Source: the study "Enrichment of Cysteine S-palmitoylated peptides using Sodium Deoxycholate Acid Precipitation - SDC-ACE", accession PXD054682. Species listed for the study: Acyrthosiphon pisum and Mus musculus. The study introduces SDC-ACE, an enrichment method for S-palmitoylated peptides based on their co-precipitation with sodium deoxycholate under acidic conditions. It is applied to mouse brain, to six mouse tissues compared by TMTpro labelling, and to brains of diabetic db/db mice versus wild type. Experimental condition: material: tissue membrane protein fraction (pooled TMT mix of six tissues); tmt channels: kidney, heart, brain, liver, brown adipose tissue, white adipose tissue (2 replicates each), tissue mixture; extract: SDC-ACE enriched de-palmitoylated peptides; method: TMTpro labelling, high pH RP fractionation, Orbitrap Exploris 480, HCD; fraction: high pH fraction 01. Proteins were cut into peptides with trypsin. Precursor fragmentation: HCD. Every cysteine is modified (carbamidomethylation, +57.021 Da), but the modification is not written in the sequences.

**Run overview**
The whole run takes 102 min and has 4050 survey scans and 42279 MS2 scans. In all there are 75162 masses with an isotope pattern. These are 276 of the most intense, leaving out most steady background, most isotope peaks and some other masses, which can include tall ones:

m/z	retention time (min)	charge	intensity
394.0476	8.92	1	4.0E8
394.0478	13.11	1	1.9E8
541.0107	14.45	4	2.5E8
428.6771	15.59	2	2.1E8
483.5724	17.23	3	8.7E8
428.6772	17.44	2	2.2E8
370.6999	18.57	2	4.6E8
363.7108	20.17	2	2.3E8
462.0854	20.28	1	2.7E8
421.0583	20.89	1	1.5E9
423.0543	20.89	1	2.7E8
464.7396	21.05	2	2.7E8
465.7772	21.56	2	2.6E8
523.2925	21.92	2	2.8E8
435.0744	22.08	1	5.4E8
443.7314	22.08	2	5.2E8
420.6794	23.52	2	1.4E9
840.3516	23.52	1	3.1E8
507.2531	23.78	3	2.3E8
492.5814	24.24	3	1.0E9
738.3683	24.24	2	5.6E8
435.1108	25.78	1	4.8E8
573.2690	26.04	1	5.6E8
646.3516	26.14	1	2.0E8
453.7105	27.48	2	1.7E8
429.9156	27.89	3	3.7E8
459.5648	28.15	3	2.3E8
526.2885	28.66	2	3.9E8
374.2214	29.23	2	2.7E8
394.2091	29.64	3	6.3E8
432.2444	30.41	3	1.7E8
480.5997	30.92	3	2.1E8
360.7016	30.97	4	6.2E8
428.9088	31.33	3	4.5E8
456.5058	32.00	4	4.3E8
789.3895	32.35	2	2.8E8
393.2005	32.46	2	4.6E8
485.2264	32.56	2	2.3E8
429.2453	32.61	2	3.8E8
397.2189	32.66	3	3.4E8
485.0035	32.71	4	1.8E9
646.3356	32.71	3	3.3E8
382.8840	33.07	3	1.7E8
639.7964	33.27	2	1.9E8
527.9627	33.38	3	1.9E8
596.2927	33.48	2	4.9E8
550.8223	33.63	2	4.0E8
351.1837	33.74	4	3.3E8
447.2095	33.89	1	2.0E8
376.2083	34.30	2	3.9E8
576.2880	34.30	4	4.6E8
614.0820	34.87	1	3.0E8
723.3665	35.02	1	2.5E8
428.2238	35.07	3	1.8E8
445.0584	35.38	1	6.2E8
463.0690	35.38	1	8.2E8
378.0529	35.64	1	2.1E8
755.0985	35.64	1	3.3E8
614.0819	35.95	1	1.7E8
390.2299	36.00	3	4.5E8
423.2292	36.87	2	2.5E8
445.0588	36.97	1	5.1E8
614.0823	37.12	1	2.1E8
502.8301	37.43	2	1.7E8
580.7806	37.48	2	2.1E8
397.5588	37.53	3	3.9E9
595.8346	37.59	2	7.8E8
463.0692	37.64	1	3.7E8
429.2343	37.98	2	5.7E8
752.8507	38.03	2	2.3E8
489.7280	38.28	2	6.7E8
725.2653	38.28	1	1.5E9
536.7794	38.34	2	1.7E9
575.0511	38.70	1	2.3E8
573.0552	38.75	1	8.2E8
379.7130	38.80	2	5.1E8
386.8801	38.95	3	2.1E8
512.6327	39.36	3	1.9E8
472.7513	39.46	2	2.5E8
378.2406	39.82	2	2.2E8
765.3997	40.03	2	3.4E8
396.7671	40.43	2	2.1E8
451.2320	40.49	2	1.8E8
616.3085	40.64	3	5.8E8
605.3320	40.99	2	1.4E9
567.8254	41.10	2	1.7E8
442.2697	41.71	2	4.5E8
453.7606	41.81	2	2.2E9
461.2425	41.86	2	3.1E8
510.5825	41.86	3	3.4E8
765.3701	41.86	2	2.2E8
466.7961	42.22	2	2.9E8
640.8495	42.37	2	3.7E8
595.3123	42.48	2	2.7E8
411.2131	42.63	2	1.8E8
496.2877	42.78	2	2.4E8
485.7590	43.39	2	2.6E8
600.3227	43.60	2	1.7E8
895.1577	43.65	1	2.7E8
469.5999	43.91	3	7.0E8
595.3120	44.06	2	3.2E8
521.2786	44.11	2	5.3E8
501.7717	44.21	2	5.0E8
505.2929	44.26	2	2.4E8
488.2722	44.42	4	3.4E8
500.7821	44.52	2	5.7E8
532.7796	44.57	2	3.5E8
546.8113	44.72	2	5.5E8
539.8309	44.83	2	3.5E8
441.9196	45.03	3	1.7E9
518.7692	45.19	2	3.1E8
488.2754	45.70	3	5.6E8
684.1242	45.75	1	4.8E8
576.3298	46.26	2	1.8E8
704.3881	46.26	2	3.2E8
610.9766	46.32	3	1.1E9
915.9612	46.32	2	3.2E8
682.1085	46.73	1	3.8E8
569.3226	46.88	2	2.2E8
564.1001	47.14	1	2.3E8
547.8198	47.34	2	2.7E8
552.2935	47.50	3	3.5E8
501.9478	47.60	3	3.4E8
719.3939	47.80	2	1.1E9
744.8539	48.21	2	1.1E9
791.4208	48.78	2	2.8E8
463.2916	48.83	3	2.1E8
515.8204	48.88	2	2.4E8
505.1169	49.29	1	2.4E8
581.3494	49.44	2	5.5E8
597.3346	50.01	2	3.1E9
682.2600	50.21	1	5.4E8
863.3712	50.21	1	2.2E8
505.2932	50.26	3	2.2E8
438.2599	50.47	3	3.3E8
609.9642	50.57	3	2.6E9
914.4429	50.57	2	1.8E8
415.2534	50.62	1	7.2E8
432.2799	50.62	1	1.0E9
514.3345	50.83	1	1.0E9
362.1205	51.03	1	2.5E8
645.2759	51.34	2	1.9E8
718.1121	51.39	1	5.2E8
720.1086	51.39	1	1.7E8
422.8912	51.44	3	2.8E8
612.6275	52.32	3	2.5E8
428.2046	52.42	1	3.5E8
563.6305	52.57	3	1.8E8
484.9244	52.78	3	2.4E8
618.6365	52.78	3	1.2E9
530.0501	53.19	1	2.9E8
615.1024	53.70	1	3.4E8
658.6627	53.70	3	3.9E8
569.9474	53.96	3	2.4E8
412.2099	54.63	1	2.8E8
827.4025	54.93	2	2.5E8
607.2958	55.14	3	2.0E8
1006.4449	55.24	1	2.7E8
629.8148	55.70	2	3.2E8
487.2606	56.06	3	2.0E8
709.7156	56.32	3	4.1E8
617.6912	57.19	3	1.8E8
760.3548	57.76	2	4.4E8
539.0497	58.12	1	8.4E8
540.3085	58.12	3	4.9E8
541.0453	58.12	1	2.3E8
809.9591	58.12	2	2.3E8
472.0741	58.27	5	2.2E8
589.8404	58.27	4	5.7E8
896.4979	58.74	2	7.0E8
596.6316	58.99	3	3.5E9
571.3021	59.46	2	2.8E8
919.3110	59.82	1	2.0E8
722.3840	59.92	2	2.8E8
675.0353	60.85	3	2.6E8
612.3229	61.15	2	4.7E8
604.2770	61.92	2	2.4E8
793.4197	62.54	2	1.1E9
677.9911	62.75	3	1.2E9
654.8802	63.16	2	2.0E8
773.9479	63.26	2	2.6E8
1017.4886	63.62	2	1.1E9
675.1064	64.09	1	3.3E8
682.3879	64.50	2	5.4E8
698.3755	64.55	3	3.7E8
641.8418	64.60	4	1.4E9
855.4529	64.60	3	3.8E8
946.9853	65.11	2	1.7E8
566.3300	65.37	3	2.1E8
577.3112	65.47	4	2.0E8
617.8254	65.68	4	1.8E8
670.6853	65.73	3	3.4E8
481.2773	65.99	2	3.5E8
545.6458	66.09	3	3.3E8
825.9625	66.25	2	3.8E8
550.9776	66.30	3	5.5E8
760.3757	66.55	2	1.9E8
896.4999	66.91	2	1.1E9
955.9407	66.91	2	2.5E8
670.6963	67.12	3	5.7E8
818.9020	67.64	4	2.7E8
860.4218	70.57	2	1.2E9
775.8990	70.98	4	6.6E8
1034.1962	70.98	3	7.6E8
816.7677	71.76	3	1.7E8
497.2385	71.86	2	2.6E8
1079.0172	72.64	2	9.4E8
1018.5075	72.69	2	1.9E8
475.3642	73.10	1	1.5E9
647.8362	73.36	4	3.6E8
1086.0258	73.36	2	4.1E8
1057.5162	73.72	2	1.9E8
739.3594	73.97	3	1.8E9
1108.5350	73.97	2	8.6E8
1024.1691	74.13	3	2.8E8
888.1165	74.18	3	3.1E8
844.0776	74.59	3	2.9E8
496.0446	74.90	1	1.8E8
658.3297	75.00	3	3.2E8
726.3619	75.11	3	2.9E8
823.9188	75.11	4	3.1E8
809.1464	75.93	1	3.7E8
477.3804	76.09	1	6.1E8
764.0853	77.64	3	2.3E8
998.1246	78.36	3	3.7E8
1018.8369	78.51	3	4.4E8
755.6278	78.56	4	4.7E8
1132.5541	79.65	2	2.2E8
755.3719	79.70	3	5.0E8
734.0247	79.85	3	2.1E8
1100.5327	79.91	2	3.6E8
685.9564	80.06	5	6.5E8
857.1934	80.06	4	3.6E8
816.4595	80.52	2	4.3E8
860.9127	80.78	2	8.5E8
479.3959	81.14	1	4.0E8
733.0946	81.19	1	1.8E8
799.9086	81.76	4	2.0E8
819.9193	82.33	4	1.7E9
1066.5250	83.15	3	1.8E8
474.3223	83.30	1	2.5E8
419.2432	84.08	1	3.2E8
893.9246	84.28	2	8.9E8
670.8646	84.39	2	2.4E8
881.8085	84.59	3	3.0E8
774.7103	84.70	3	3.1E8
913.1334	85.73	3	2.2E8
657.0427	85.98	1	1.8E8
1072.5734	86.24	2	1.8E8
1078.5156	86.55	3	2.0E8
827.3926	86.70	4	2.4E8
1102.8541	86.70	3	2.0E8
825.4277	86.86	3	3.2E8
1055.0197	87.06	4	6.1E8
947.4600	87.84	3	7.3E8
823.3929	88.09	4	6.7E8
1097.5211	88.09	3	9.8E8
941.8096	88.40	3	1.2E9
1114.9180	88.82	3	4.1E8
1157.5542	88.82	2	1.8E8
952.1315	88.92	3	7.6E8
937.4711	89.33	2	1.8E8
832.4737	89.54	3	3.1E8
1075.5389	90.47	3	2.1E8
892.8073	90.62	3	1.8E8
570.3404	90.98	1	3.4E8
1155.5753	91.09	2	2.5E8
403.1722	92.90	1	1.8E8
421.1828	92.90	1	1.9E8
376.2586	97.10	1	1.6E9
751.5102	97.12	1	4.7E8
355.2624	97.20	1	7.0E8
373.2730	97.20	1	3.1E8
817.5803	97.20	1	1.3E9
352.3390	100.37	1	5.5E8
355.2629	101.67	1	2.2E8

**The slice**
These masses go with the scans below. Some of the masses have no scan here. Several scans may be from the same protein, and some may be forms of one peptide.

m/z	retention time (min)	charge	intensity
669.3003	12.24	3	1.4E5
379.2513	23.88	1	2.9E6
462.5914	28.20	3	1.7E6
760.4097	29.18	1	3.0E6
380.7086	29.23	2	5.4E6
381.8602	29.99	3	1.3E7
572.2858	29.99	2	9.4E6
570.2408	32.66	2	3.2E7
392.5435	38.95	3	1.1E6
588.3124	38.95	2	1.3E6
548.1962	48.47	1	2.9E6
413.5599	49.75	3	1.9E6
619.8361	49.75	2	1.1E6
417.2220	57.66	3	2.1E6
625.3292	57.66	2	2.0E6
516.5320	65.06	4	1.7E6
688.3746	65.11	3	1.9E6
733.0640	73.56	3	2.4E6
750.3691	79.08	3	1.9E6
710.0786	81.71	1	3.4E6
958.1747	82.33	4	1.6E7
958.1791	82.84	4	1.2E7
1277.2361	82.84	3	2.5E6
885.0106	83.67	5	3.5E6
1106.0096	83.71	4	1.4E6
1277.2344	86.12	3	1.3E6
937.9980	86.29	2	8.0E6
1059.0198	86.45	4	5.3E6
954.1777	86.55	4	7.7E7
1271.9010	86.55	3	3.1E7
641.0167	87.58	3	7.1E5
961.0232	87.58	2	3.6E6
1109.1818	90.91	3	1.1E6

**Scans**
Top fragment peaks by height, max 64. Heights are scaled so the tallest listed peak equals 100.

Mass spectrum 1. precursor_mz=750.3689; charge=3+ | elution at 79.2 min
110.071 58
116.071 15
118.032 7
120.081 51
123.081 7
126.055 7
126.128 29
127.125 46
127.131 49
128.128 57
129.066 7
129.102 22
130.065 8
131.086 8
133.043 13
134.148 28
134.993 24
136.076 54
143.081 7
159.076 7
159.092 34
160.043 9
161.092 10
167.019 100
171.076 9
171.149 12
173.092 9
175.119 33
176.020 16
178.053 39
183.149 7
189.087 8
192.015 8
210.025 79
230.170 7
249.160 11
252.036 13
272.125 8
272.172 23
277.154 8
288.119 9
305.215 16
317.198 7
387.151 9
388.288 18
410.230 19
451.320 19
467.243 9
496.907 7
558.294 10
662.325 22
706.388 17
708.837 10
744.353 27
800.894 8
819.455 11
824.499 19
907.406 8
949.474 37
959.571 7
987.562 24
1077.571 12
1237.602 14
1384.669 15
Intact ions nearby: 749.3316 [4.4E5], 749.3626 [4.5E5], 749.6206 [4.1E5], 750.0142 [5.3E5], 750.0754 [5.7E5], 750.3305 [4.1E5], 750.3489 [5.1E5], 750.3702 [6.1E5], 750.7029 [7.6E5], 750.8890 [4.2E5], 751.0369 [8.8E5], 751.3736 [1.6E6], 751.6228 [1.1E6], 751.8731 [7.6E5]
Match: STTGEIYLFCKGADSSIFPR - very likely
Source protein: Phospholipid-transporting ATPase IH (Atp11a, P98197)
Labelled peaks: 120.081 imm. F, 133.043 imm. C(cam), 136.076 imm. Y, 161.092 a2, 171.076 b2-H2O, 175.119 y1, 189.087 b2, 272.125 b3-H2O, 272.172 y2, 288.119 internal TGE, 706.388 y6, 949.474 y9, 1077.571 y10, 1237.602 y11, 1384.669 y12

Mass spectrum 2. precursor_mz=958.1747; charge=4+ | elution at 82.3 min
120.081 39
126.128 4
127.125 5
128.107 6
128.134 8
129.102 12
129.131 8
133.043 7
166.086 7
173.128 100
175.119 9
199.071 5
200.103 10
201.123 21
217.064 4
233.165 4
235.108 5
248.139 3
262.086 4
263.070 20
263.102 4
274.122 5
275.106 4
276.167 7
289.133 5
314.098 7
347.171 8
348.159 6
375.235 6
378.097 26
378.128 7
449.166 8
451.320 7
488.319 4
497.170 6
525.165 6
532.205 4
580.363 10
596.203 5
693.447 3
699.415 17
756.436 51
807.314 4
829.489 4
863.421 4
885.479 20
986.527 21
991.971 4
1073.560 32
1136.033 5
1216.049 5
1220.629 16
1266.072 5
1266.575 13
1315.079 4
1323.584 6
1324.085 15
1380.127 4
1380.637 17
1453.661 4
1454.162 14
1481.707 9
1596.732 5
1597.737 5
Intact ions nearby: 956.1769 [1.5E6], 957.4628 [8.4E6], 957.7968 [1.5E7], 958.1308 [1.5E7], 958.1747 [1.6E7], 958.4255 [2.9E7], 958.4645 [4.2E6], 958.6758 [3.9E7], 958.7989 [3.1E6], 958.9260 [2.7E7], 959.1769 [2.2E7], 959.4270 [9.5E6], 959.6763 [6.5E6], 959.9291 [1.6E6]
Match: TVM[Oxidation]DDFAQFLDTCCKAADKDTCFSTEGPNLVTR - near certain
Source protein: Albumin (Alb, P07724)
Labelled peaks: 120.081 imm. F, 133.043 imm. C(cam), 173.128 a2, 175.119 y1, 200.103 internal AQ, 201.123 b2, 235.108 internal FS, 262.086 internal TC, 263.070 internal M[Oxidation]D, 263.102 internal DF, 276.167 y2, 289.133 internal CK, 347.171 internal FAQ, 348.159 b3, 375.235 y3, 378.097 internal M[Oxidation]DD, 378.128 internal DDF, 449.166 internal CCK, 488.319 y4, 525.165 internal M[Oxidation]DDF, 699.415 y6, 756.436 y7, 885.479 y8, 986.527 y9, 1073.560 y10, 1220.629 y11, 1266.072 y22++, 1266.575 y22++ isotope, 1315.079 y23-NH3++, 1323.584 y23++, 1324.085 y23++ isotope, 1380.127 y24++, 1453.661 y25++, 1481.707 y13, 1596.732 y14, 1597.737 y14 isotope

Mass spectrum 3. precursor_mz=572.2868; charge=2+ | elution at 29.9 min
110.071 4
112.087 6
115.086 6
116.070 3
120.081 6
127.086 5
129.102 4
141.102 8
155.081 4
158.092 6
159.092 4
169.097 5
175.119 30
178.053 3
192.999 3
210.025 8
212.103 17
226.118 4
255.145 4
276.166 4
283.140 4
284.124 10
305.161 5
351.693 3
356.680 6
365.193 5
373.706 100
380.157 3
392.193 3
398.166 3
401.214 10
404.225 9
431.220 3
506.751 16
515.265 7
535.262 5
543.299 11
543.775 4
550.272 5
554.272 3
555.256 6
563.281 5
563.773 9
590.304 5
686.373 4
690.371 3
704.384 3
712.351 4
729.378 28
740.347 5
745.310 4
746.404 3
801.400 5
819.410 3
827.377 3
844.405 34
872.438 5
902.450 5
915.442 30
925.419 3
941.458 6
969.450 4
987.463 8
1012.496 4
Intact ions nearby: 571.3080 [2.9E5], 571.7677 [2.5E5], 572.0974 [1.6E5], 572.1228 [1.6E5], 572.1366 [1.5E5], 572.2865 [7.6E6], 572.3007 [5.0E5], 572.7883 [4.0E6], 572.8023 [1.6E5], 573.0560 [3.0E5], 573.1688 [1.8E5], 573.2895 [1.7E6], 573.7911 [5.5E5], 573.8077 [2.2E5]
Match: GGPADWRQTR - near certain
Source protein: Mpv17-like protein (Mpv17l, Q99MS3)
Labelled peaks: 112.087 imm. R-NH3, 127.086 internal GP-CO, 141.102 internal PA-CO, 155.081 internal GP, 158.092 y1-NH3, 159.092 imm. W, 169.097 internal PA, 175.119 y1, 212.103 b3, 226.118 internal GPA, 255.145 a4, 276.166 y2, 283.140 b4, 284.124 internal PAD, 365.193 y5-NH3++, 373.706 y5++, 380.157 b5-H2O, 398.166 b5, 404.225 y3, 431.220 y6++, 506.751 y8-NH3++, 515.265 y8++, 535.262 y9-NH3++, 543.299 y4-NH3, 543.775 y9++, 563.281 parent-H2O++, 563.773 parent-NH3++, 712.351 a7, 729.378 y5-NH3, 740.347 b7, 746.404 y5, 844.405 y6-NH3, 915.442 y7-NH3, 941.458 a9, 969.450 b9, 1012.496 y8-NH3

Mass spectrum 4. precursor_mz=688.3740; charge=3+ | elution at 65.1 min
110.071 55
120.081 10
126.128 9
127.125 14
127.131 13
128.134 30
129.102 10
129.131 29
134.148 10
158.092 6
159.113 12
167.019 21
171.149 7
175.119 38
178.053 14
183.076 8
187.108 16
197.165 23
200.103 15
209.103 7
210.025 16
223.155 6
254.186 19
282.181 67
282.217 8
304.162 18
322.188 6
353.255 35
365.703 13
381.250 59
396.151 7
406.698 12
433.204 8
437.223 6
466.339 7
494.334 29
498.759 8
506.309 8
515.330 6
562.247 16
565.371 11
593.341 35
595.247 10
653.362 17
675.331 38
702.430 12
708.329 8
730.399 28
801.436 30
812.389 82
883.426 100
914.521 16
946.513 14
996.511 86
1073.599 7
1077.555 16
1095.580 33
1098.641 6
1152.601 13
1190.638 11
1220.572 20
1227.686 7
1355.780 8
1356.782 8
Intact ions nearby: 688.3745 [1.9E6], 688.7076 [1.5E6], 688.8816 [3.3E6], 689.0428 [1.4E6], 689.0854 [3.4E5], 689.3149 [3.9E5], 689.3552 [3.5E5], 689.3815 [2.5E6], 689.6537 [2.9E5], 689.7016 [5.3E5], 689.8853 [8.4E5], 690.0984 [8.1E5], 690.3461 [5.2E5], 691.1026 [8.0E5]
Match: AQEEHIKEALLAHSFLAR - near certain
Source protein: Transmembrane protein 143 (Tmem143, Q8VD26)
Labelled peaks: 110.071 imm. H, 120.081 imm. F, 158.092 y1-NH3, 175.119 y1, 183.076 b2-NH3, 200.103 b2, 322.188 internal LAH, 365.703 y6++, 396.151 internal EEH, 506.309 y4, 593.341 y5, 595.247 b5, 708.329 b6, 730.399 y6, 801.436 y7, 914.521 y8, 1098.641 y10, 1227.686 y11, 1355.780 y12, 1356.782 y12 isotope

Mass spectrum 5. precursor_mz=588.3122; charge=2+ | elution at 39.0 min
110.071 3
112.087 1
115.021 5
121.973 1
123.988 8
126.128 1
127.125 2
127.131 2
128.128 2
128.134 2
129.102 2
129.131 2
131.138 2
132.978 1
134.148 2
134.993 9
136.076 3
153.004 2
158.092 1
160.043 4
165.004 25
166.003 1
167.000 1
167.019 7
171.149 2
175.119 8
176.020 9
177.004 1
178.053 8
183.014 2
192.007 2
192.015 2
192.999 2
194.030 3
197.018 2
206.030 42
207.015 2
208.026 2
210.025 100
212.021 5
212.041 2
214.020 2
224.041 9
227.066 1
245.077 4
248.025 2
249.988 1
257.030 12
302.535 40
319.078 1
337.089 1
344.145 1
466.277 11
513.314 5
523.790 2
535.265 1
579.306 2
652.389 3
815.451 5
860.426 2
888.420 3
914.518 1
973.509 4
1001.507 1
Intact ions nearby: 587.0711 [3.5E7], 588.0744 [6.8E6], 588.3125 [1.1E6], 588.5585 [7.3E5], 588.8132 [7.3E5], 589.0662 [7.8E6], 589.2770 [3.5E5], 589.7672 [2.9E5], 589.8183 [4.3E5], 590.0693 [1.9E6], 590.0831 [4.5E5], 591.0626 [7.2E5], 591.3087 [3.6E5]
Match: EDVYRGPAIR - very likely
Source protein: Coatomer subunit gamma-2 (Copg2, Q9QXK3)
Labelled peaks: 112.087 imm. R-NH3, 136.076 imm. Y, 158.092 y1-NH3, 175.119 y1, 227.066 b2-H2O, 245.077 b2, 344.145 b3, 466.277 y8++, 513.314 y5, 523.790 y9++, 579.306 parent-H2O++, 652.389 y6-NH3, 815.451 y7-NH3, 860.426 a8, 888.420 b8, 914.518 y8-NH3, 973.509 a9, 1001.507 b9

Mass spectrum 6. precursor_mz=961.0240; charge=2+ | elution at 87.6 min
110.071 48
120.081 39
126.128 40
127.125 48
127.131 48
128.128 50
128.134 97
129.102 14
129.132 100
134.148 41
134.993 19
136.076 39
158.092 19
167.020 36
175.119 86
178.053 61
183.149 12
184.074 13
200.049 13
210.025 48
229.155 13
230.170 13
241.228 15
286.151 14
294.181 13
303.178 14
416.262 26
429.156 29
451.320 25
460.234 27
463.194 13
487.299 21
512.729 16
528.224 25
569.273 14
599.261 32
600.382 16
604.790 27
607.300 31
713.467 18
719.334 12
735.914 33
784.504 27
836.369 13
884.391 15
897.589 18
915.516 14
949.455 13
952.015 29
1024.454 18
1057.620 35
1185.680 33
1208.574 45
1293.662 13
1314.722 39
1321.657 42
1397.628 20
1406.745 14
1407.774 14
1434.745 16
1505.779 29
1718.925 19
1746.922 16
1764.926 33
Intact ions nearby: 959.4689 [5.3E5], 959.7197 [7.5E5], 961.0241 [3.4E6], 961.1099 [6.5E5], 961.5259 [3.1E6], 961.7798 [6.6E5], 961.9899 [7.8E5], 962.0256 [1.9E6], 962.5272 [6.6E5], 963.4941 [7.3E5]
Match: [Gln->pyro-Glu]-QPLEREQCLALLALGAR - near certain
Source protein: ubiquitinyl hydrolase 1 (Usp35, M0QWN7)
Labelled peaks: 158.092 y1-NH3, 175.119 y1, 286.151 y3-NH3, 294.181 a3, 303.178 y3, 416.262 y4, 487.299 y5, 512.729 b8++, 569.273 b9++, 600.382 y6, 604.790 b10++, 713.467 y7, 719.334 b6-NH3, 735.914 y13++, 784.504 y8, 897.589 y9, 952.015 parent-H2O++, 1024.454 b8, 1057.620 y10, 1185.680 y11, 1208.574 b10, 1293.662 a11, 1314.722 y12, 1321.657 b11, 1406.745 a12, 1434.745 b12, 1505.779 b13, 1718.925 a16, 1746.922 b16

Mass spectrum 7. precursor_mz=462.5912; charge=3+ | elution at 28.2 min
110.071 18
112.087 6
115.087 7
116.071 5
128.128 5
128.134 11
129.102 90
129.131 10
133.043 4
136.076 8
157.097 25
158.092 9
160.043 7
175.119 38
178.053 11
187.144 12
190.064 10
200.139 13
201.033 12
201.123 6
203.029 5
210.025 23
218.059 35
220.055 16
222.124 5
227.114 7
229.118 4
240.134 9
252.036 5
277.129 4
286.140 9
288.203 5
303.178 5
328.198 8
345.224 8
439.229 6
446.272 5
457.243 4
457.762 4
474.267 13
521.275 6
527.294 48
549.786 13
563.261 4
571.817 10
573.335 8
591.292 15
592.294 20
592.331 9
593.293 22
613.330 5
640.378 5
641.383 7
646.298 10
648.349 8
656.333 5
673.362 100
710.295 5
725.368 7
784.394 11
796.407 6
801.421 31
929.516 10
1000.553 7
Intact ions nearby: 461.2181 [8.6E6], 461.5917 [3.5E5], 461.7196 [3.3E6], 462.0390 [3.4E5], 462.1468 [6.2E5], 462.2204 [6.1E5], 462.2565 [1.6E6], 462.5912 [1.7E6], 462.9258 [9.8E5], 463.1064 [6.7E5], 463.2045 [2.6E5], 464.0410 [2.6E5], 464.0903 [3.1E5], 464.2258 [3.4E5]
Match: SRVERNAVEGLR - near certain
Source protein: Phospholipid-transporting ATPase IH (Atp11a, P98197)
Labelled peaks: 112.087 imm. R-NH3, 158.092 y1-NH3, 175.119 y1, 227.114 b2-NH3, 288.203 y2, 328.198 y3-NH3, 345.224 y3, 457.243 y4-NH3, 457.762 y8++, 474.267 y4, 521.275 b9++, 549.786 b10++, 571.817 y10++, 573.335 y5, 725.368 b6-NH3, 796.407 b7-NH3

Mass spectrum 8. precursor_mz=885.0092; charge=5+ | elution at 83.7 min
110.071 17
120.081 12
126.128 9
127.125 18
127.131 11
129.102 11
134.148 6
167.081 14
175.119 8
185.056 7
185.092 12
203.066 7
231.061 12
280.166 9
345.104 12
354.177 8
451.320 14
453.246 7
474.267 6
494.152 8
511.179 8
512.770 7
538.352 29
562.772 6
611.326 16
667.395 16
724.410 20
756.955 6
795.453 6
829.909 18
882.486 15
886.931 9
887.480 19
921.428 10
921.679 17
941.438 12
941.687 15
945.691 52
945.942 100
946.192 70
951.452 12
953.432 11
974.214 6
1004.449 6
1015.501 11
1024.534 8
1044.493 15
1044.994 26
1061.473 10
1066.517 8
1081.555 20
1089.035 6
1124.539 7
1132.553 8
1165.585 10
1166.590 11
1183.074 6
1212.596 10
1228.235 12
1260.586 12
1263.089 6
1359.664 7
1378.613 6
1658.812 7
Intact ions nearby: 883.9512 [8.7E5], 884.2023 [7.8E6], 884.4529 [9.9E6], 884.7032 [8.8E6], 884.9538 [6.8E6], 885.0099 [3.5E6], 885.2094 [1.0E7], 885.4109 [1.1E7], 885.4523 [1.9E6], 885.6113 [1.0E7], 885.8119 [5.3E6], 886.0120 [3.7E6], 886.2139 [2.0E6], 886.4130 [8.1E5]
Match: DDNPSLPPFERPEAEAMCTSFKENPTTFMGHYLHEVAR - near certain
Source protein: Albumin (Alb, P07724)
Labelled peaks: 110.071 imm. H, 120.081 imm. F, 175.119 y1, 203.066 a2, 231.061 b2, 345.104 b3, 474.267 y4, 511.179 b5-H2O, 512.770 y8++, 611.326 y5, 724.410 y6, 829.909 y14++, 886.931 y15++, 887.480 y7, 951.452 y16++, 1015.501 y17++, 1024.534 y8, 1081.555 y9, 1089.035 y18++, 1132.553 y19++, 1183.074 y20++, 1212.596 y10, 1228.235 y31+++, 1263.089 y21++, 1359.664 y11, 1658.812 y14

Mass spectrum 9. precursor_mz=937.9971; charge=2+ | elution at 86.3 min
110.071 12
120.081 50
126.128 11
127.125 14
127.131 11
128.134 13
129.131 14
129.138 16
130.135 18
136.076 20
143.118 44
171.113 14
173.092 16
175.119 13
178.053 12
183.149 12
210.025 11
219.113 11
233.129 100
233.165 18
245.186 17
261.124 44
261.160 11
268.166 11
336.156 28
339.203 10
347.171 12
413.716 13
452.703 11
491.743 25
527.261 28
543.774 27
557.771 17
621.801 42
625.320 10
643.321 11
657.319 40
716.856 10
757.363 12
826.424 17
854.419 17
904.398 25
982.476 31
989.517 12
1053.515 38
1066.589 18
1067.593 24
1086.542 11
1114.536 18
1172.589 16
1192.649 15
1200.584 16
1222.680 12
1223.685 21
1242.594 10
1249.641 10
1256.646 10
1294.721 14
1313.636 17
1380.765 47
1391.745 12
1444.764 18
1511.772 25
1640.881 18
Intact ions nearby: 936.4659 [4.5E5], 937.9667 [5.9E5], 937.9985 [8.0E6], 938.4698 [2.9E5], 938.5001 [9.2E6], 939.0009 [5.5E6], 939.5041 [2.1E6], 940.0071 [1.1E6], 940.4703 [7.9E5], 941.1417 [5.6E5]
Match: unidentified

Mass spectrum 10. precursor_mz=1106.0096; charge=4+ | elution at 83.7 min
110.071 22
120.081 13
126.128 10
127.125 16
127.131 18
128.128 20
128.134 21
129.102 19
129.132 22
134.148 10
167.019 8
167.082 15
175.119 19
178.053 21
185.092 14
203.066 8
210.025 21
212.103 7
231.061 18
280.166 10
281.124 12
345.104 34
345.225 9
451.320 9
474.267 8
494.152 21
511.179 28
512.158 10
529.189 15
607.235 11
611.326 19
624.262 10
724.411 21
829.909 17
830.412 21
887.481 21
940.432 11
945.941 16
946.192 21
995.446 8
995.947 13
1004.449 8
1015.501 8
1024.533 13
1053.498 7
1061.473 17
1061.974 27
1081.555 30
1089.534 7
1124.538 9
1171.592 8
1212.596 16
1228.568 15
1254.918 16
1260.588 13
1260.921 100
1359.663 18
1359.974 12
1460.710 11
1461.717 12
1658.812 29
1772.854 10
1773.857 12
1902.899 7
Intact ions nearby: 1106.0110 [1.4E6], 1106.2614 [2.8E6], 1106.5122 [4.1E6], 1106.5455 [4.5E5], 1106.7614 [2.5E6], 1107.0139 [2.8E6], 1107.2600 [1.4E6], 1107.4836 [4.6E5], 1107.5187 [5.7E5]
Same neutral mass as scan 8, in a different charge state and at about the same time. The peaks in common include that scan's y7, y8, y9, y10, y11, y14, y14++ and y17++.
Match: DDNPSLPPFERPEAEAMCTSFKENPTTFMGHYLHEVAR - very likely
Source protein: Albumin (Alb, P07724)
Labelled peaks: 110.071 imm. H, 120.081 imm. F, 167.082 internal PS-H2O, 175.119 y1, 185.092 internal PS, 203.066 a2, 212.103 internal NP, 231.061 b2, 345.104 b3, 345.225 y3, 474.267 y4, 511.179 b5-H2O, 512.158 b5-NH3, 529.189 b5, 611.326 y5, 624.262 b6-H2O, 724.411 y6, 829.909 y14++, 830.412 y14++ isotope, 887.481 y7, 1015.501 y17++, 1024.533 y8, 1081.555 y9, 1212.596 y10, 1260.588 y32+++, 1359.663 y11, 1460.710 y12, 1461.717 y12 isotope, 1658.812 y14, 1772.854 y15, 1773.857 y15 isotope

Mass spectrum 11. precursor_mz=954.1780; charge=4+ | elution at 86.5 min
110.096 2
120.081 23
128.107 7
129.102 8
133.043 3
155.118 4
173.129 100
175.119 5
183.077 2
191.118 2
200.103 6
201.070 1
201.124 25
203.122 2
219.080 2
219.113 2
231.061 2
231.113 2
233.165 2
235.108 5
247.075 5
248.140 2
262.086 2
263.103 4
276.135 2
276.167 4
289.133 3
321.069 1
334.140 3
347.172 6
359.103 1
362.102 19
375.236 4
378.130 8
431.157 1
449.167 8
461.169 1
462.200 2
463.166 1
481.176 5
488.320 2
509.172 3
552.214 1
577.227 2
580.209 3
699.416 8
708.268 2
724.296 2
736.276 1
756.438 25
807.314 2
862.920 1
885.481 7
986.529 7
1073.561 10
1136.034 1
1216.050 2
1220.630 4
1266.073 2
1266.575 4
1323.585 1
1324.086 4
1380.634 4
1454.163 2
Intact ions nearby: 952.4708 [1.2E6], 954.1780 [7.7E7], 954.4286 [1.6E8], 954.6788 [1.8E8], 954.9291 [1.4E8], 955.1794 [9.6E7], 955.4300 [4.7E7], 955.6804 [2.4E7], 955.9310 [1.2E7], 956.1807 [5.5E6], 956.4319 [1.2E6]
Compared with scan 2, this peptide measures about 15.99 Da lighter. The peaks in common include that scan's y6, y7, y8, y9, y10, y11, y22++ and y23++.
Match: TVMDDFAQFLDTCCKAADKDTCFSTEGPNLVTR - very likely
Source protein: Albumin (Alb, P07724)
Labelled peaks: 120.081 imm. F, 133.043 imm. C(cam), 173.129 a2, 175.119 y1, 191.118 internal FA-CO, 200.103 internal AQ, 201.124 b2, 219.080 internal MD-CO, 219.113 internal FA, 231.061 internal DD, 235.108 internal FS, 247.075 internal MD, 248.140 internal QF-CO, 262.086 internal TC, 263.103 internal DF, 276.135 internal QF, 276.167 y2, 289.133 internal CK, 321.069 internal CC, 334.140 internal DFA, 347.172 internal FAQ, 362.102 internal MDD, 375.236 y3, 378.130 internal DDF, 449.167 internal CCK, 461.169 internal VMDD, 462.200 internal DFAQ, 488.320 y4, 509.172 internal MDDF, 699.416 y6, 756.438 y7, 862.920 y15++, 885.481 y8, 986.529 y9, 1073.561 y10, 1220.630 y11, 1266.073 y22++, 1266.575 y22++ isotope, 1323.585 y23++, 1324.086 y23++ isotope

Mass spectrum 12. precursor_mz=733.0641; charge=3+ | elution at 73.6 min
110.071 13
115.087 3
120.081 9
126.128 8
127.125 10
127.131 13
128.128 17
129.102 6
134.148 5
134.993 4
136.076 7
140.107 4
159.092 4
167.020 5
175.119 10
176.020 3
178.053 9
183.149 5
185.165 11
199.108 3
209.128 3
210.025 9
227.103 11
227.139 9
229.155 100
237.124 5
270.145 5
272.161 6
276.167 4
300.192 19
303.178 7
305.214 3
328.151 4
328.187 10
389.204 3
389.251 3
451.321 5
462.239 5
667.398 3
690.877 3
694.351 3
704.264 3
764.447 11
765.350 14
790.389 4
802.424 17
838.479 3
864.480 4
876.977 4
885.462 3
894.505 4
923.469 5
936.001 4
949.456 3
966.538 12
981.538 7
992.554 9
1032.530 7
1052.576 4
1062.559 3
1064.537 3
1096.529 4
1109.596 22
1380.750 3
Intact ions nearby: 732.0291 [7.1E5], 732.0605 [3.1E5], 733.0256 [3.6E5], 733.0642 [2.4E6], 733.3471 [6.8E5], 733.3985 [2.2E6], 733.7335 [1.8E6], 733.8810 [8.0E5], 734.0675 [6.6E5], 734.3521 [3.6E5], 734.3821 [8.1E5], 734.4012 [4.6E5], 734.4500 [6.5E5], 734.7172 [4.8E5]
Match: IPRGQENQLVALIPYSDQR - likely
Source protein: Transmembrane protein 106B (Tmem106b, Q80X71), if the peptide is right
Labelled peaks: 136.076 imm. Y, 175.119 y1, 183.149 a2, 303.178 y2, 389.204 b7-H2O++, 462.239 b8++, 765.350 y6, 923.469 b8, 1062.559 y9

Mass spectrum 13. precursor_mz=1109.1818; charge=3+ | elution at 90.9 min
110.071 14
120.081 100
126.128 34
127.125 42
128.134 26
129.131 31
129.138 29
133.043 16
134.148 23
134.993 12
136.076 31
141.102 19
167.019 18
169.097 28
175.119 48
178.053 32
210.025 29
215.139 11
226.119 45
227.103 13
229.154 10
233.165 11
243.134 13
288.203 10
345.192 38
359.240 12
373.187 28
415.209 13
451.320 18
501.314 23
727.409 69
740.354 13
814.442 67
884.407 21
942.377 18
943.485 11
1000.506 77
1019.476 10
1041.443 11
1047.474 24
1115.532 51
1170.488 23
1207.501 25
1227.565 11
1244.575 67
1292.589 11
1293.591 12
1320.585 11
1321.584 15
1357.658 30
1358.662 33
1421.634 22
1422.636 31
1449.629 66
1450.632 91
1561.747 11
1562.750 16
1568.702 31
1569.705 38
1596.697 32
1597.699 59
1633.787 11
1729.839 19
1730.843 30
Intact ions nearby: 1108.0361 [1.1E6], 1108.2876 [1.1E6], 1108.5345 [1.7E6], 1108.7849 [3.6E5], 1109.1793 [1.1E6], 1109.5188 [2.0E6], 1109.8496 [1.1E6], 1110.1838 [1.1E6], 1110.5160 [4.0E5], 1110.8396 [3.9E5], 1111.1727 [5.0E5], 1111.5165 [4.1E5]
Match: [Gln->pyro-Glu]-QFRPPMGSYCLEFPAGFIEDGESPEAAALR - near certain
Source protein: ADP-sugar pyrophosphatase (Nudt5, Q9JKX6)
Labelled peaks: 120.081 imm. F, 133.043 imm. C(cam), 136.076 imm. Y, 141.102 internal PA-CO, 169.097 internal PA, 175.119 y1, 215.139 internal LE-CO, 226.119 internal PAG, 227.103 internal PE, 243.134 internal LE, 288.203 y2, 359.240 y3, 373.187 internal FPAG, 415.209 b3, 501.314 y5, 727.409 y7, 740.354 b6, 814.442 y8, 884.407 b8, 943.485 y9, 1000.506 y10, 1019.476 a9, 1047.474 b9, 1115.532 y11, 1207.501 b10, 1244.575 y12, 1292.589 a11, 1293.591 y24++, 1320.585 b11, 1321.584 b11 isotope, 1357.658 y13, 1358.662 y13 isotope, 1421.634 a12, 1422.636 a12 isotope, 1449.629 b12, 1450.632 b12 isotope, 1561.747 y15, 1562.750 y15 isotope, 1568.702 a13, 1569.705 a13 isotope, 1596.697 b13, 1597.699 b13 isotope, 1729.839 y17, 1730.843 y17 isotope

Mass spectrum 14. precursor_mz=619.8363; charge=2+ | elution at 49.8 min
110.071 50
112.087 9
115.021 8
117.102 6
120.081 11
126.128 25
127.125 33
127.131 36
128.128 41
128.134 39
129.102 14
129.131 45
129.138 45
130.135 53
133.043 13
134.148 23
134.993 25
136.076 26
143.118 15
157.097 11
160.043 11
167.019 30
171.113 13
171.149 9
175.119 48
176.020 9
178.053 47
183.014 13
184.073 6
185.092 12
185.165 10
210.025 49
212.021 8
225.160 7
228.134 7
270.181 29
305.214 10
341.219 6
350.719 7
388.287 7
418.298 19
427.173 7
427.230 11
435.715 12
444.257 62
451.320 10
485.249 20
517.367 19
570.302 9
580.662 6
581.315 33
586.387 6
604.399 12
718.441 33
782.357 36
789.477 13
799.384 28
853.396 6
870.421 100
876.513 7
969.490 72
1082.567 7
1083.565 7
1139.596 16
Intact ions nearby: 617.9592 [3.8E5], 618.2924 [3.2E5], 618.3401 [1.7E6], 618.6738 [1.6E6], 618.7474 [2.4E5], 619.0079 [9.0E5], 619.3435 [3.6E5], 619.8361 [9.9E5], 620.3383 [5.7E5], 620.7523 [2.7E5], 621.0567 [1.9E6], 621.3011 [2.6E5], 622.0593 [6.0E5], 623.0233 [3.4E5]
Match: VGIVAW[Dioxidation]HPTAR - very likely
Source protein: Coronin-1C (Coro1c, Q9WUM4)
Labelled peaks: 110.071 imm. H, 112.087 imm. R-NH3, 129.102 a2, 157.097 b2, 175.119 y1, 270.181 b3, 341.219 internal GIVA, 427.173 internal AW[Dioxidation]H, 427.230 y4-NH3, 435.715 y7++, 444.257 y4, 485.249 y8++, 570.302 y10++, 581.315 y5, 782.357 y6-NH3, 799.384 y6, 853.396 y7-NH3, 870.421 y7, 969.490 y8, 1082.567 y9, 1083.565 y9 isotope, 1139.596 y10

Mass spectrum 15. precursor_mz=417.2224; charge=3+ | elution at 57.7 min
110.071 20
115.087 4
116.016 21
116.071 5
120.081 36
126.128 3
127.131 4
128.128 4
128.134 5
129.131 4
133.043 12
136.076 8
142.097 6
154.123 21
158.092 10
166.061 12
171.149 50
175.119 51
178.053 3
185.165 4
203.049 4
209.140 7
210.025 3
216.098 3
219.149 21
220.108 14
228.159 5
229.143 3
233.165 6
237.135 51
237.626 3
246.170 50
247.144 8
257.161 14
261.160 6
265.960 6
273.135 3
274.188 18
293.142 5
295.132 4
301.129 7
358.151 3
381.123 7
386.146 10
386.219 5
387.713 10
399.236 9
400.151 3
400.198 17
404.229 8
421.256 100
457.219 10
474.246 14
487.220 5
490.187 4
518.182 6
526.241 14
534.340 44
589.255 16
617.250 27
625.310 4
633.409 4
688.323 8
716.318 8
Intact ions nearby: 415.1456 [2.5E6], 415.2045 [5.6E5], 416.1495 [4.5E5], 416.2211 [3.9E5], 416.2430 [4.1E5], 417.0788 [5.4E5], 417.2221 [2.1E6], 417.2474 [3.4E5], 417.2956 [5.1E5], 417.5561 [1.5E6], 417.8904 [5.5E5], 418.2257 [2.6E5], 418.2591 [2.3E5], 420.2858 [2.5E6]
Match: VHYGCVIFVR - near certain
Source protein: Vesicular glutamate transporter 1 (Slc17a7, Q3TXX4) (or a close relative)
Labelled peaks: 110.071 imm. H, 120.081 imm. F, 133.043 imm. C(cam), 136.076 imm. Y, 158.092 y1-NH3, 175.119 y1, 209.140 a2, 219.149 internal FV-CO, 220.108 b4-H2O++, 233.165 internal IF-CO, 237.135 b2, 247.144 internal FV, 257.161 y2-NH3, 261.160 internal IF, 273.135 internal HY-CO, 274.188 y2, 301.129 internal HY, 358.151 internal HYG, 381.123 internal YGC, 400.198 b3, 404.229 y3-NH3, 421.256 y3, 457.219 b4, 518.182 internal HYGC, 534.340 y4, 589.255 a5, 617.250 b5, 633.409 y5, 688.323 a6, 716.318 b6

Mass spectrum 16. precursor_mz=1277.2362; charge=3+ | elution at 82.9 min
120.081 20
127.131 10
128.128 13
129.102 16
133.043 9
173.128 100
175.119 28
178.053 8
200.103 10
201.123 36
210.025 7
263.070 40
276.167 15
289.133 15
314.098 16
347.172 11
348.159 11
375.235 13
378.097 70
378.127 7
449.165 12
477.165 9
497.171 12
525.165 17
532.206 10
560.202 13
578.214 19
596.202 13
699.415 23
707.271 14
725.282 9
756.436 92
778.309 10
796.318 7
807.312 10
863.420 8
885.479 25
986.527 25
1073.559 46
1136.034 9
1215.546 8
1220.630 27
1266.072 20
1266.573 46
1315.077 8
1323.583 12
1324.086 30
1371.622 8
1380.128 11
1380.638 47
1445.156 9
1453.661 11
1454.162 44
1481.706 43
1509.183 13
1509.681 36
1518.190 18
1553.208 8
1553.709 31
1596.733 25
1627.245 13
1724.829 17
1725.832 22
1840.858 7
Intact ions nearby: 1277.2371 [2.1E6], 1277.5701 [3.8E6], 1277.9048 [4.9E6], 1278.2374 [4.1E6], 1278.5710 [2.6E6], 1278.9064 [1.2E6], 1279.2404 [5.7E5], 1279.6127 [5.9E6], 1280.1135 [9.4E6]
Same neutral mass as scan 2, at another charge. The peaks in common include scan 2's y10, y11, y13, y14, y22++, y23++, y24++ and y25++.
Match: TVM[Oxidation]DDFAQFLDTCCKAADKDTCFSTEGPNLVTR - near certain
Source protein: Albumin (Alb, P07724)
Labelled peaks: 120.081 imm. F, 133.043 imm. C(cam), 173.128 a2, 175.119 y1, 200.103 internal AQ, 201.123 b2, 263.070 internal M[Oxidation]D, 276.167 y2, 289.133 internal CK, 347.172 internal FAQ, 348.159 b3, 375.235 y3, 378.097 internal M[Oxidation]DD, 378.127 internal DDF, 449.165 internal CCK, 477.165 internal VM[Oxidation]DD, 525.165 internal M[Oxidation]DDF, 560.202 b5-H2O, 578.214 b5, 699.415 y6, 707.271 b6-H2O, 725.282 b6, 756.436 y7, 778.309 b7-H2O, 796.318 b7, 885.479 y8, 986.527 y9, 1073.559 y10, 1215.546 y21++, 1220.630 y11, 1266.072 y22++, 1266.573 y22++ isotope, 1315.077 y23-NH3++, 1323.583 y23++, 1324.086 y23++ isotope, 1371.622 y24-NH3++, 1380.128 y24++, 1445.156 y25-NH3++, 1453.661 y25++, 1481.706 y13, 1509.183 y26-NH3++, 1509.681 y26-NH3++ isotope, 1553.208 y27++, 1596.733 y14, 1724.829 y15, 1725.832 y15 isotope

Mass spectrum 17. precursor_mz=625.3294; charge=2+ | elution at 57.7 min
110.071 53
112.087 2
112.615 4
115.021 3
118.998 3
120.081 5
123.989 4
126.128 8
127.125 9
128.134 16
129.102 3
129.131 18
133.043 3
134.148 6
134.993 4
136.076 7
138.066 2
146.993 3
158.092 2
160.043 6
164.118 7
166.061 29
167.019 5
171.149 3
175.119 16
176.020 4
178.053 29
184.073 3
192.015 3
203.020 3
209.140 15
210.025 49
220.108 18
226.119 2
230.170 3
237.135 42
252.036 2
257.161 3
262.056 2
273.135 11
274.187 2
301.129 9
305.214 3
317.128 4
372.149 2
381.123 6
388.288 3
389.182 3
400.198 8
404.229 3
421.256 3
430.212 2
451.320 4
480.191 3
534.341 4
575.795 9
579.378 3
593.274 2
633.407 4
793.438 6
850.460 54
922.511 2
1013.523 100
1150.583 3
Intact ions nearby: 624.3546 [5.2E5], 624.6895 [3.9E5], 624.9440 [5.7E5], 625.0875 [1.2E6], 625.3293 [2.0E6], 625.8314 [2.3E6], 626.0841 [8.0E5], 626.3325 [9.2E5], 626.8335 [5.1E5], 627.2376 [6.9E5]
The same neutral mass as scan 15, at another charge and at about the same time. Recurring here: scan 15's b2, b3, y1, y2, y3, y4 and y5.
Match: VHYGCVIFVR - near certain
Source protein: Vesicular glutamate transporter 1 (Slc17a7, Q3TXX4) (or a close relative)
Labelled peaks: 110.071 imm. H, 112.087 imm. R-NH3, 120.081 imm. F, 133.043 imm. C(cam), 136.076 imm. Y, 158.092 y1-NH3, 175.119 y1, 209.140 a2, 237.135 b2, 257.161 y2-NH3, 273.135 internal HY-CO, 274.187 y2, 301.129 internal HY, 317.128 internal GCV, 381.123 internal YGC, 400.198 b3, 404.229 y3-NH3, 421.256 y3, 430.212 internal GCVI, 480.191 internal YGCV, 534.341 y4, 575.795 y9++, 633.407 y5, 793.438 y6, 850.460 y7, 1013.523 y8, 1150.583 y9

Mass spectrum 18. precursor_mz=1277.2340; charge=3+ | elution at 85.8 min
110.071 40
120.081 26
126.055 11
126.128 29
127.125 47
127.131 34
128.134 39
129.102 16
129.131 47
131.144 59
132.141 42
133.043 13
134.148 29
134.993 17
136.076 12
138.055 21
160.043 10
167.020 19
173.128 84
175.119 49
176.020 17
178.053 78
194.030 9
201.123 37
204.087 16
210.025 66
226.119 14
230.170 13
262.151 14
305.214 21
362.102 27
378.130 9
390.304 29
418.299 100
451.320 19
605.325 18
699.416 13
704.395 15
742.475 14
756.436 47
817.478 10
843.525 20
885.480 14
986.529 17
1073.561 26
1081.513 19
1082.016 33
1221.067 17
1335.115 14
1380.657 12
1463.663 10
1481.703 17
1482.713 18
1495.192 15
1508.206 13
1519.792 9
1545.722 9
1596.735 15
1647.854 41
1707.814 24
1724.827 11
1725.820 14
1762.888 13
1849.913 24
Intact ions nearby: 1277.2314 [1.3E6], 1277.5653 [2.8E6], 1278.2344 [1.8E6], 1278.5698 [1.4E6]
Same precursor as scan 16, but 3 min later. Recurring here: scan 16's y6, y7, y8, y9, y10, y13, y14 and y15.
Match: TVM[Oxidation]DDFAQFLDTCCKAADKDTCFSTEGPNLVTR - very likely
Source protein: Albumin (Alb, P07724)
Labelled peaks: 120.081 imm. F, 133.043 imm. C(cam), 173.128 a2, 175.119 y1, 201.123 b2, 378.130 internal DDF, 699.416 y6, 756.436 y7, 885.480 y8, 986.529 y9, 1073.561 y10, 1380.657 y12, 1481.703 y13, 1482.713 y13 isotope, 1596.735 y14, 1707.814 y15-NH3, 1724.827 y15, 1725.820 y15 isotope

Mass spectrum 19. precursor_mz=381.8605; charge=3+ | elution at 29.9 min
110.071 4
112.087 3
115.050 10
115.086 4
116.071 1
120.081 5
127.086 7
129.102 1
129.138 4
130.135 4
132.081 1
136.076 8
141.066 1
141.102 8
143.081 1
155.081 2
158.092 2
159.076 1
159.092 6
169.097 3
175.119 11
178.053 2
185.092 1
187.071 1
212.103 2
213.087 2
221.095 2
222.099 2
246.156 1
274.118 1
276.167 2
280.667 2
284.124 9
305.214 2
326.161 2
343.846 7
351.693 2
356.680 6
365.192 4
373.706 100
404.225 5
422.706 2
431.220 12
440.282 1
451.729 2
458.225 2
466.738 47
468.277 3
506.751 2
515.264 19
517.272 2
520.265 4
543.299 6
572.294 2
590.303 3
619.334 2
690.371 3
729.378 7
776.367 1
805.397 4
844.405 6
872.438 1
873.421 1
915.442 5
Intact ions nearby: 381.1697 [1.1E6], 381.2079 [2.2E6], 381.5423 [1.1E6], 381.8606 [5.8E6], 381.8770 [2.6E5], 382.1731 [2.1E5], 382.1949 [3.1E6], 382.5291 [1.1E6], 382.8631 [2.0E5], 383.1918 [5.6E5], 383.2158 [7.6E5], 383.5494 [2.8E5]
Same neutral mass as scan 3, at another charge and at about the same time. The peaks in common include scan 3's b3, y1, y2, y3, y5++, y6++ and y8++.
Match: GGPADWRQTR - near certain
Source protein: Mpv17-like protein (Mpv17l, Q99MS3)
Labelled peaks: 112.087 imm. R-NH3, 115.050 b2, 127.086 internal GP-CO, 141.102 internal PA-CO, 155.081 internal GP, 158.092 y1-NH3, 159.076 internal AD-CO, 159.092 imm. W, 169.097 internal PA, 175.119 y1, 187.071 internal AD, 212.103 b3, 276.167 y2, 280.667 y4++, 284.124 internal PAD, 343.846 y8+++, 365.192 y5-NH3++, 373.706 y5++, 404.225 y3, 422.706 y6-NH3++, 431.220 y6++, 458.225 y7-NH3++, 466.738 y7++, 506.751 y8-NH3++, 515.264 y8++, 543.299 y4-NH3, 572.294 internal WRQT, 729.378 y5-NH3, 844.405 y6-NH3, 915.442 y7-NH3
Probably co-isolated: AAVPDAVGKCR, charge 3, m/z 381.87; its peaks: 143.081 b2, 520.265 y4, 619.334 y5, 690.371 y6, 805.397 y7

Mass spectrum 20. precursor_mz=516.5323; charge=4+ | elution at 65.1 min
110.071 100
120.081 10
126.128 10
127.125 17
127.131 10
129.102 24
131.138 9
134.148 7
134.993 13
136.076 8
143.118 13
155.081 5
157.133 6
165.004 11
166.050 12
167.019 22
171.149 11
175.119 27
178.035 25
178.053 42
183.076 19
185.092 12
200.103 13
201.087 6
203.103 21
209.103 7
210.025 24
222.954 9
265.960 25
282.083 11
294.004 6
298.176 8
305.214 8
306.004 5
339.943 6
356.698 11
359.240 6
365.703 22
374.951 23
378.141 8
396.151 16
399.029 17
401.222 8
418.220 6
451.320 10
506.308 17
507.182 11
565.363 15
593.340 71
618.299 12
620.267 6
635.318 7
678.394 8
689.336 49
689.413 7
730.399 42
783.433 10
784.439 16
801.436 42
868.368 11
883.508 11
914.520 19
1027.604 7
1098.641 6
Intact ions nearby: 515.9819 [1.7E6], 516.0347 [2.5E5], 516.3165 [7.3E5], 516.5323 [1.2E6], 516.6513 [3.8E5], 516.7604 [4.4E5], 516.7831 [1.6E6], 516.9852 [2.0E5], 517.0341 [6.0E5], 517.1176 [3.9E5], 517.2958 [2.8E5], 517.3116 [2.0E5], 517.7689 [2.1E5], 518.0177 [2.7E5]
Same neutral mass as scan 4, at another charge and at about the same time. The peaks in common include that scan's y1, y4, y5, y6, y6++, y7, y8 and y10.
Match: AQEEHIKEALLAHSFLAR - near certain
Source protein: Transmembrane protein 143 (Tmem143, Q8VD26)
Labelled peaks: 110.071 imm. H, 120.081 imm. F, 175.119 y1, 183.076 b2-NH3, 200.103 b2, 201.087 internal EA, 209.103 internal AH, 356.698 y6-H2O++, 359.240 y3, 365.703 y6++, 378.141 internal EEH-H2O, 396.151 internal EEH, 401.222 y7++, 506.308 y4, 593.340 y5, 678.394 y12++, 730.399 y6, 783.433 y7-H2O, 801.436 y7, 914.520 y8, 1027.604 y9, 1098.641 y10

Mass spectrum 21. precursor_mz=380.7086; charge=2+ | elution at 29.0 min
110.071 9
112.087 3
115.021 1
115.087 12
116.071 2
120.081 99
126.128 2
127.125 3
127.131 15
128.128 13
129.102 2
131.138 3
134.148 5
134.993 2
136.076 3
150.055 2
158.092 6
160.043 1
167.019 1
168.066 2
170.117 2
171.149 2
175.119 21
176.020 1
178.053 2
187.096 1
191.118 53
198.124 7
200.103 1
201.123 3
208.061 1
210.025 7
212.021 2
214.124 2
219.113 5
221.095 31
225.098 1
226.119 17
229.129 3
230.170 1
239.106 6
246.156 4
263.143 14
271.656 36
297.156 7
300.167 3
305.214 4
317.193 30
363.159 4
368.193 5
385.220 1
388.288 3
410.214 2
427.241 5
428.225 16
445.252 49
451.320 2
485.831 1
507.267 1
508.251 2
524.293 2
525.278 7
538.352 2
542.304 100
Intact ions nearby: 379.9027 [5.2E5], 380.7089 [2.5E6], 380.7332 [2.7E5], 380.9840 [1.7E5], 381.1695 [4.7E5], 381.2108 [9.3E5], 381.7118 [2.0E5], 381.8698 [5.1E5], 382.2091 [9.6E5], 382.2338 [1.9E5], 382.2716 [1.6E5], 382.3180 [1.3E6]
Match: AFPQAAR - very likely
Source protein: Mpv17-like protein (Mpv17l, Q99MS3)
Labelled peaks: 112.087 imm. R-NH3, 120.081 imm. F, 158.092 y1-NH3, 175.119 y1, 191.118 a2, 198.124 internal PQ-CO, 200.103 internal QA, 219.113 b2, 226.119 internal PQ, 229.129 y2-NH3, 246.156 y2, 263.143 y5-NH3++, 271.656 y5++, 297.156 internal PQA, 300.167 y3-NH3, 317.193 y3, 368.193 internal PQAA, 427.241 y4-H2O, 428.225 y4-NH3, 445.252 y4, 525.278 y5-NH3, 542.304 y5

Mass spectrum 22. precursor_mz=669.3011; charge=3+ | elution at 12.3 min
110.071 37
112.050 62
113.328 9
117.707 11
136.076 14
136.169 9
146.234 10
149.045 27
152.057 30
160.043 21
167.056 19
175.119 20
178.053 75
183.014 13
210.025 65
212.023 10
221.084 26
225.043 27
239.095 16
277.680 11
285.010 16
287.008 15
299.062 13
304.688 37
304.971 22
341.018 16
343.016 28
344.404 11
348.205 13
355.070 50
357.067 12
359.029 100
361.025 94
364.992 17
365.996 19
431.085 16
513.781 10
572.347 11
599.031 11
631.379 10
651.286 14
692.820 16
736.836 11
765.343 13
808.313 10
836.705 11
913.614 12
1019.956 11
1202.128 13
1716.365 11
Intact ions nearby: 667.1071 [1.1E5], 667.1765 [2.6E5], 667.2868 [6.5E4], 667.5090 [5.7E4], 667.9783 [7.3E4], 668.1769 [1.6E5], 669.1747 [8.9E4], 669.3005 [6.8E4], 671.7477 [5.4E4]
Match: not identified

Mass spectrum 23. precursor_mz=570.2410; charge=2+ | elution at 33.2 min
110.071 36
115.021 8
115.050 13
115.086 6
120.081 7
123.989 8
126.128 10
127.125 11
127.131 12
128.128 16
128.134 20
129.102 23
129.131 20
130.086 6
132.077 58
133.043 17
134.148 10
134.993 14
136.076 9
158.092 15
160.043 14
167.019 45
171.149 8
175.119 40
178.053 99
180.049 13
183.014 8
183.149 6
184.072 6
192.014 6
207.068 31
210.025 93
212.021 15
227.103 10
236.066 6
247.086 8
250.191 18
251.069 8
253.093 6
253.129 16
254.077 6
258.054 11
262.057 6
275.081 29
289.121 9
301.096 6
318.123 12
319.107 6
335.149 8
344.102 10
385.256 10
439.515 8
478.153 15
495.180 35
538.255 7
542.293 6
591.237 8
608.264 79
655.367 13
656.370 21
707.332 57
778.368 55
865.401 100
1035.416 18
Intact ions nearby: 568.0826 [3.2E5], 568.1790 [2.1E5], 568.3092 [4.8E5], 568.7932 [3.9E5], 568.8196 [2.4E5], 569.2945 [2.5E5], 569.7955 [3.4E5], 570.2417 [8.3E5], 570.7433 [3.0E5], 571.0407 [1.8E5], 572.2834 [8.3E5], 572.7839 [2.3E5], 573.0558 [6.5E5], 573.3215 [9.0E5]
Match: NCSAVLCCR - near certain
Source protein: Phospholipid-transporting ATPase IH (Atp11a, P98197) (or a close relative)
Labelled peaks: 133.043 imm. C(cam), 158.092 y1-NH3, 175.119 y1, 247.086 a2, 258.054 b2-NH3, 275.081 b2, 301.096 internal CSA-H2O, 318.123 y2-NH3, 319.107 internal CSA, 335.149 y2, 344.102 b3-H2O, 478.153 y3-NH3, 495.180 y3, 591.237 y4-NH3, 608.264 y4, 707.332 y5, 778.368 y6, 865.401 y7

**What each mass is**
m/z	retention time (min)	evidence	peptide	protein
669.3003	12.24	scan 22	unknown	-
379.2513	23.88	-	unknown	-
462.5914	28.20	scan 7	SRVERNAVEGLR	Atp11a
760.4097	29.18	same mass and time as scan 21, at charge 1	AFPQAAR	Mpv17l
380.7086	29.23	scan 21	AFPQAAR	Mpv17l
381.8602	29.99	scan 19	GGPADWRQTR	Mpv17l
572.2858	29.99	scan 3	GGPADWRQTR	Mpv17l
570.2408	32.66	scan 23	NCSAVLCCR	Atp11a (or a close relative)
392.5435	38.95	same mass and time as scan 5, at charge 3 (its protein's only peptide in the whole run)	EDVYRGPAIR	Copg2 (rests on one peptide)
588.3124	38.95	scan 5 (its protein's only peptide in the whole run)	EDVYRGPAIR	Copg2 (rests on one peptide)
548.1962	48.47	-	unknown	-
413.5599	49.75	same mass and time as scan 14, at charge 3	VGIVAW[Dioxidation]HPTAR	Coro1c
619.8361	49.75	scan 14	VGIVAW[Dioxidation]HPTAR	Coro1c
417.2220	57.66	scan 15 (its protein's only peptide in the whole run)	VHYGCVIFVR	Slc17a7 (or a close relative) (rests on one peptide)
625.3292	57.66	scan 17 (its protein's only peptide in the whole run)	VHYGCVIFVR	Slc17a7 (or a close relative) (rests on one peptide)
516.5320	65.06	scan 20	AQEEHIKEALLAHSFLAR	Tmem143
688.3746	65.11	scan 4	AQEEHIKEALLAHSFLAR	Tmem143
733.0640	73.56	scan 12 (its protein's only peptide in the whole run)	IPRGQENQLVALIPYSDQR (uncertain)	Tmem106b, if the peptide is right (rests on one peptide)
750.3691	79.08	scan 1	STTGEIYLFCKGADSSIFPR	Atp11a
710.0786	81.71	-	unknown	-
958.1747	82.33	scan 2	TVM[Oxidation]DDFAQFLDTCCKAADKDTCFSTEGPNLVTR	Alb
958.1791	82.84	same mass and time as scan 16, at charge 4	TVM[Oxidation]DDFAQFLDTCCKAADKDTCFSTEGPNLVTR	Alb
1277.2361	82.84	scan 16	TVM[Oxidation]DDFAQFLDTCCKAADKDTCFSTEGPNLVTR	Alb
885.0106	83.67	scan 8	DDNPSLPPFERPEAEAMCTSFKENPTTFMGHYLHEVAR	Alb
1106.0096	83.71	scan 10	DDNPSLPPFERPEAEAMCTSFKENPTTFMGHYLHEVAR	Alb
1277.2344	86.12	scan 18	TVM[Oxidation]DDFAQFLDTCCKAADKDTCFSTEGPNLVTR	Alb
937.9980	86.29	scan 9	unknown	-
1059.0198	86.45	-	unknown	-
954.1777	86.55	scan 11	TVMDDFAQFLDTCCKAADKDTCFSTEGPNLVTR	Alb
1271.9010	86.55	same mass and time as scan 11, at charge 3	TVMDDFAQFLDTCCKAADKDTCFSTEGPNLVTR	Alb
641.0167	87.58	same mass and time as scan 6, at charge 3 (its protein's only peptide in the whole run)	[Gln->pyro-Glu]-QPLEREQCLALLALGAR	Usp35 (rests on one peptide)
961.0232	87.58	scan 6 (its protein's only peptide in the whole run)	[Gln->pyro-Glu]-QPLEREQCLALLALGAR	Usp35 (rests on one peptide)
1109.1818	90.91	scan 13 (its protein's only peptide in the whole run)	[Gln->pyro-Glu]-QFRPPMGSYCLEFPAGFIEDGESPEAAALR	Nudt5 (rests on one peptide)

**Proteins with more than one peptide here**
- Scans 1, 7 and 23: 3 peptides of Phospholipid-transporting ATPase IH (Atp11a, P98197). These scans cover residues 568-587, 598-609 and 793-801 of its 1187 residues. 1 of the peptides could also come from a close relative.
- Scans 2, 8, 10, 11, 16 and 18: 2 peptides of Albumin (Alb, P07724). These scans cover residues 131-168 and 570-602 of its 608 residues.
- Scans 3, 19 and 21: 2 peptides of Mpv17-like protein (Mpv17l, Q99MS3). These scans cover residues 7-13 and 40-49 of its 194 residues.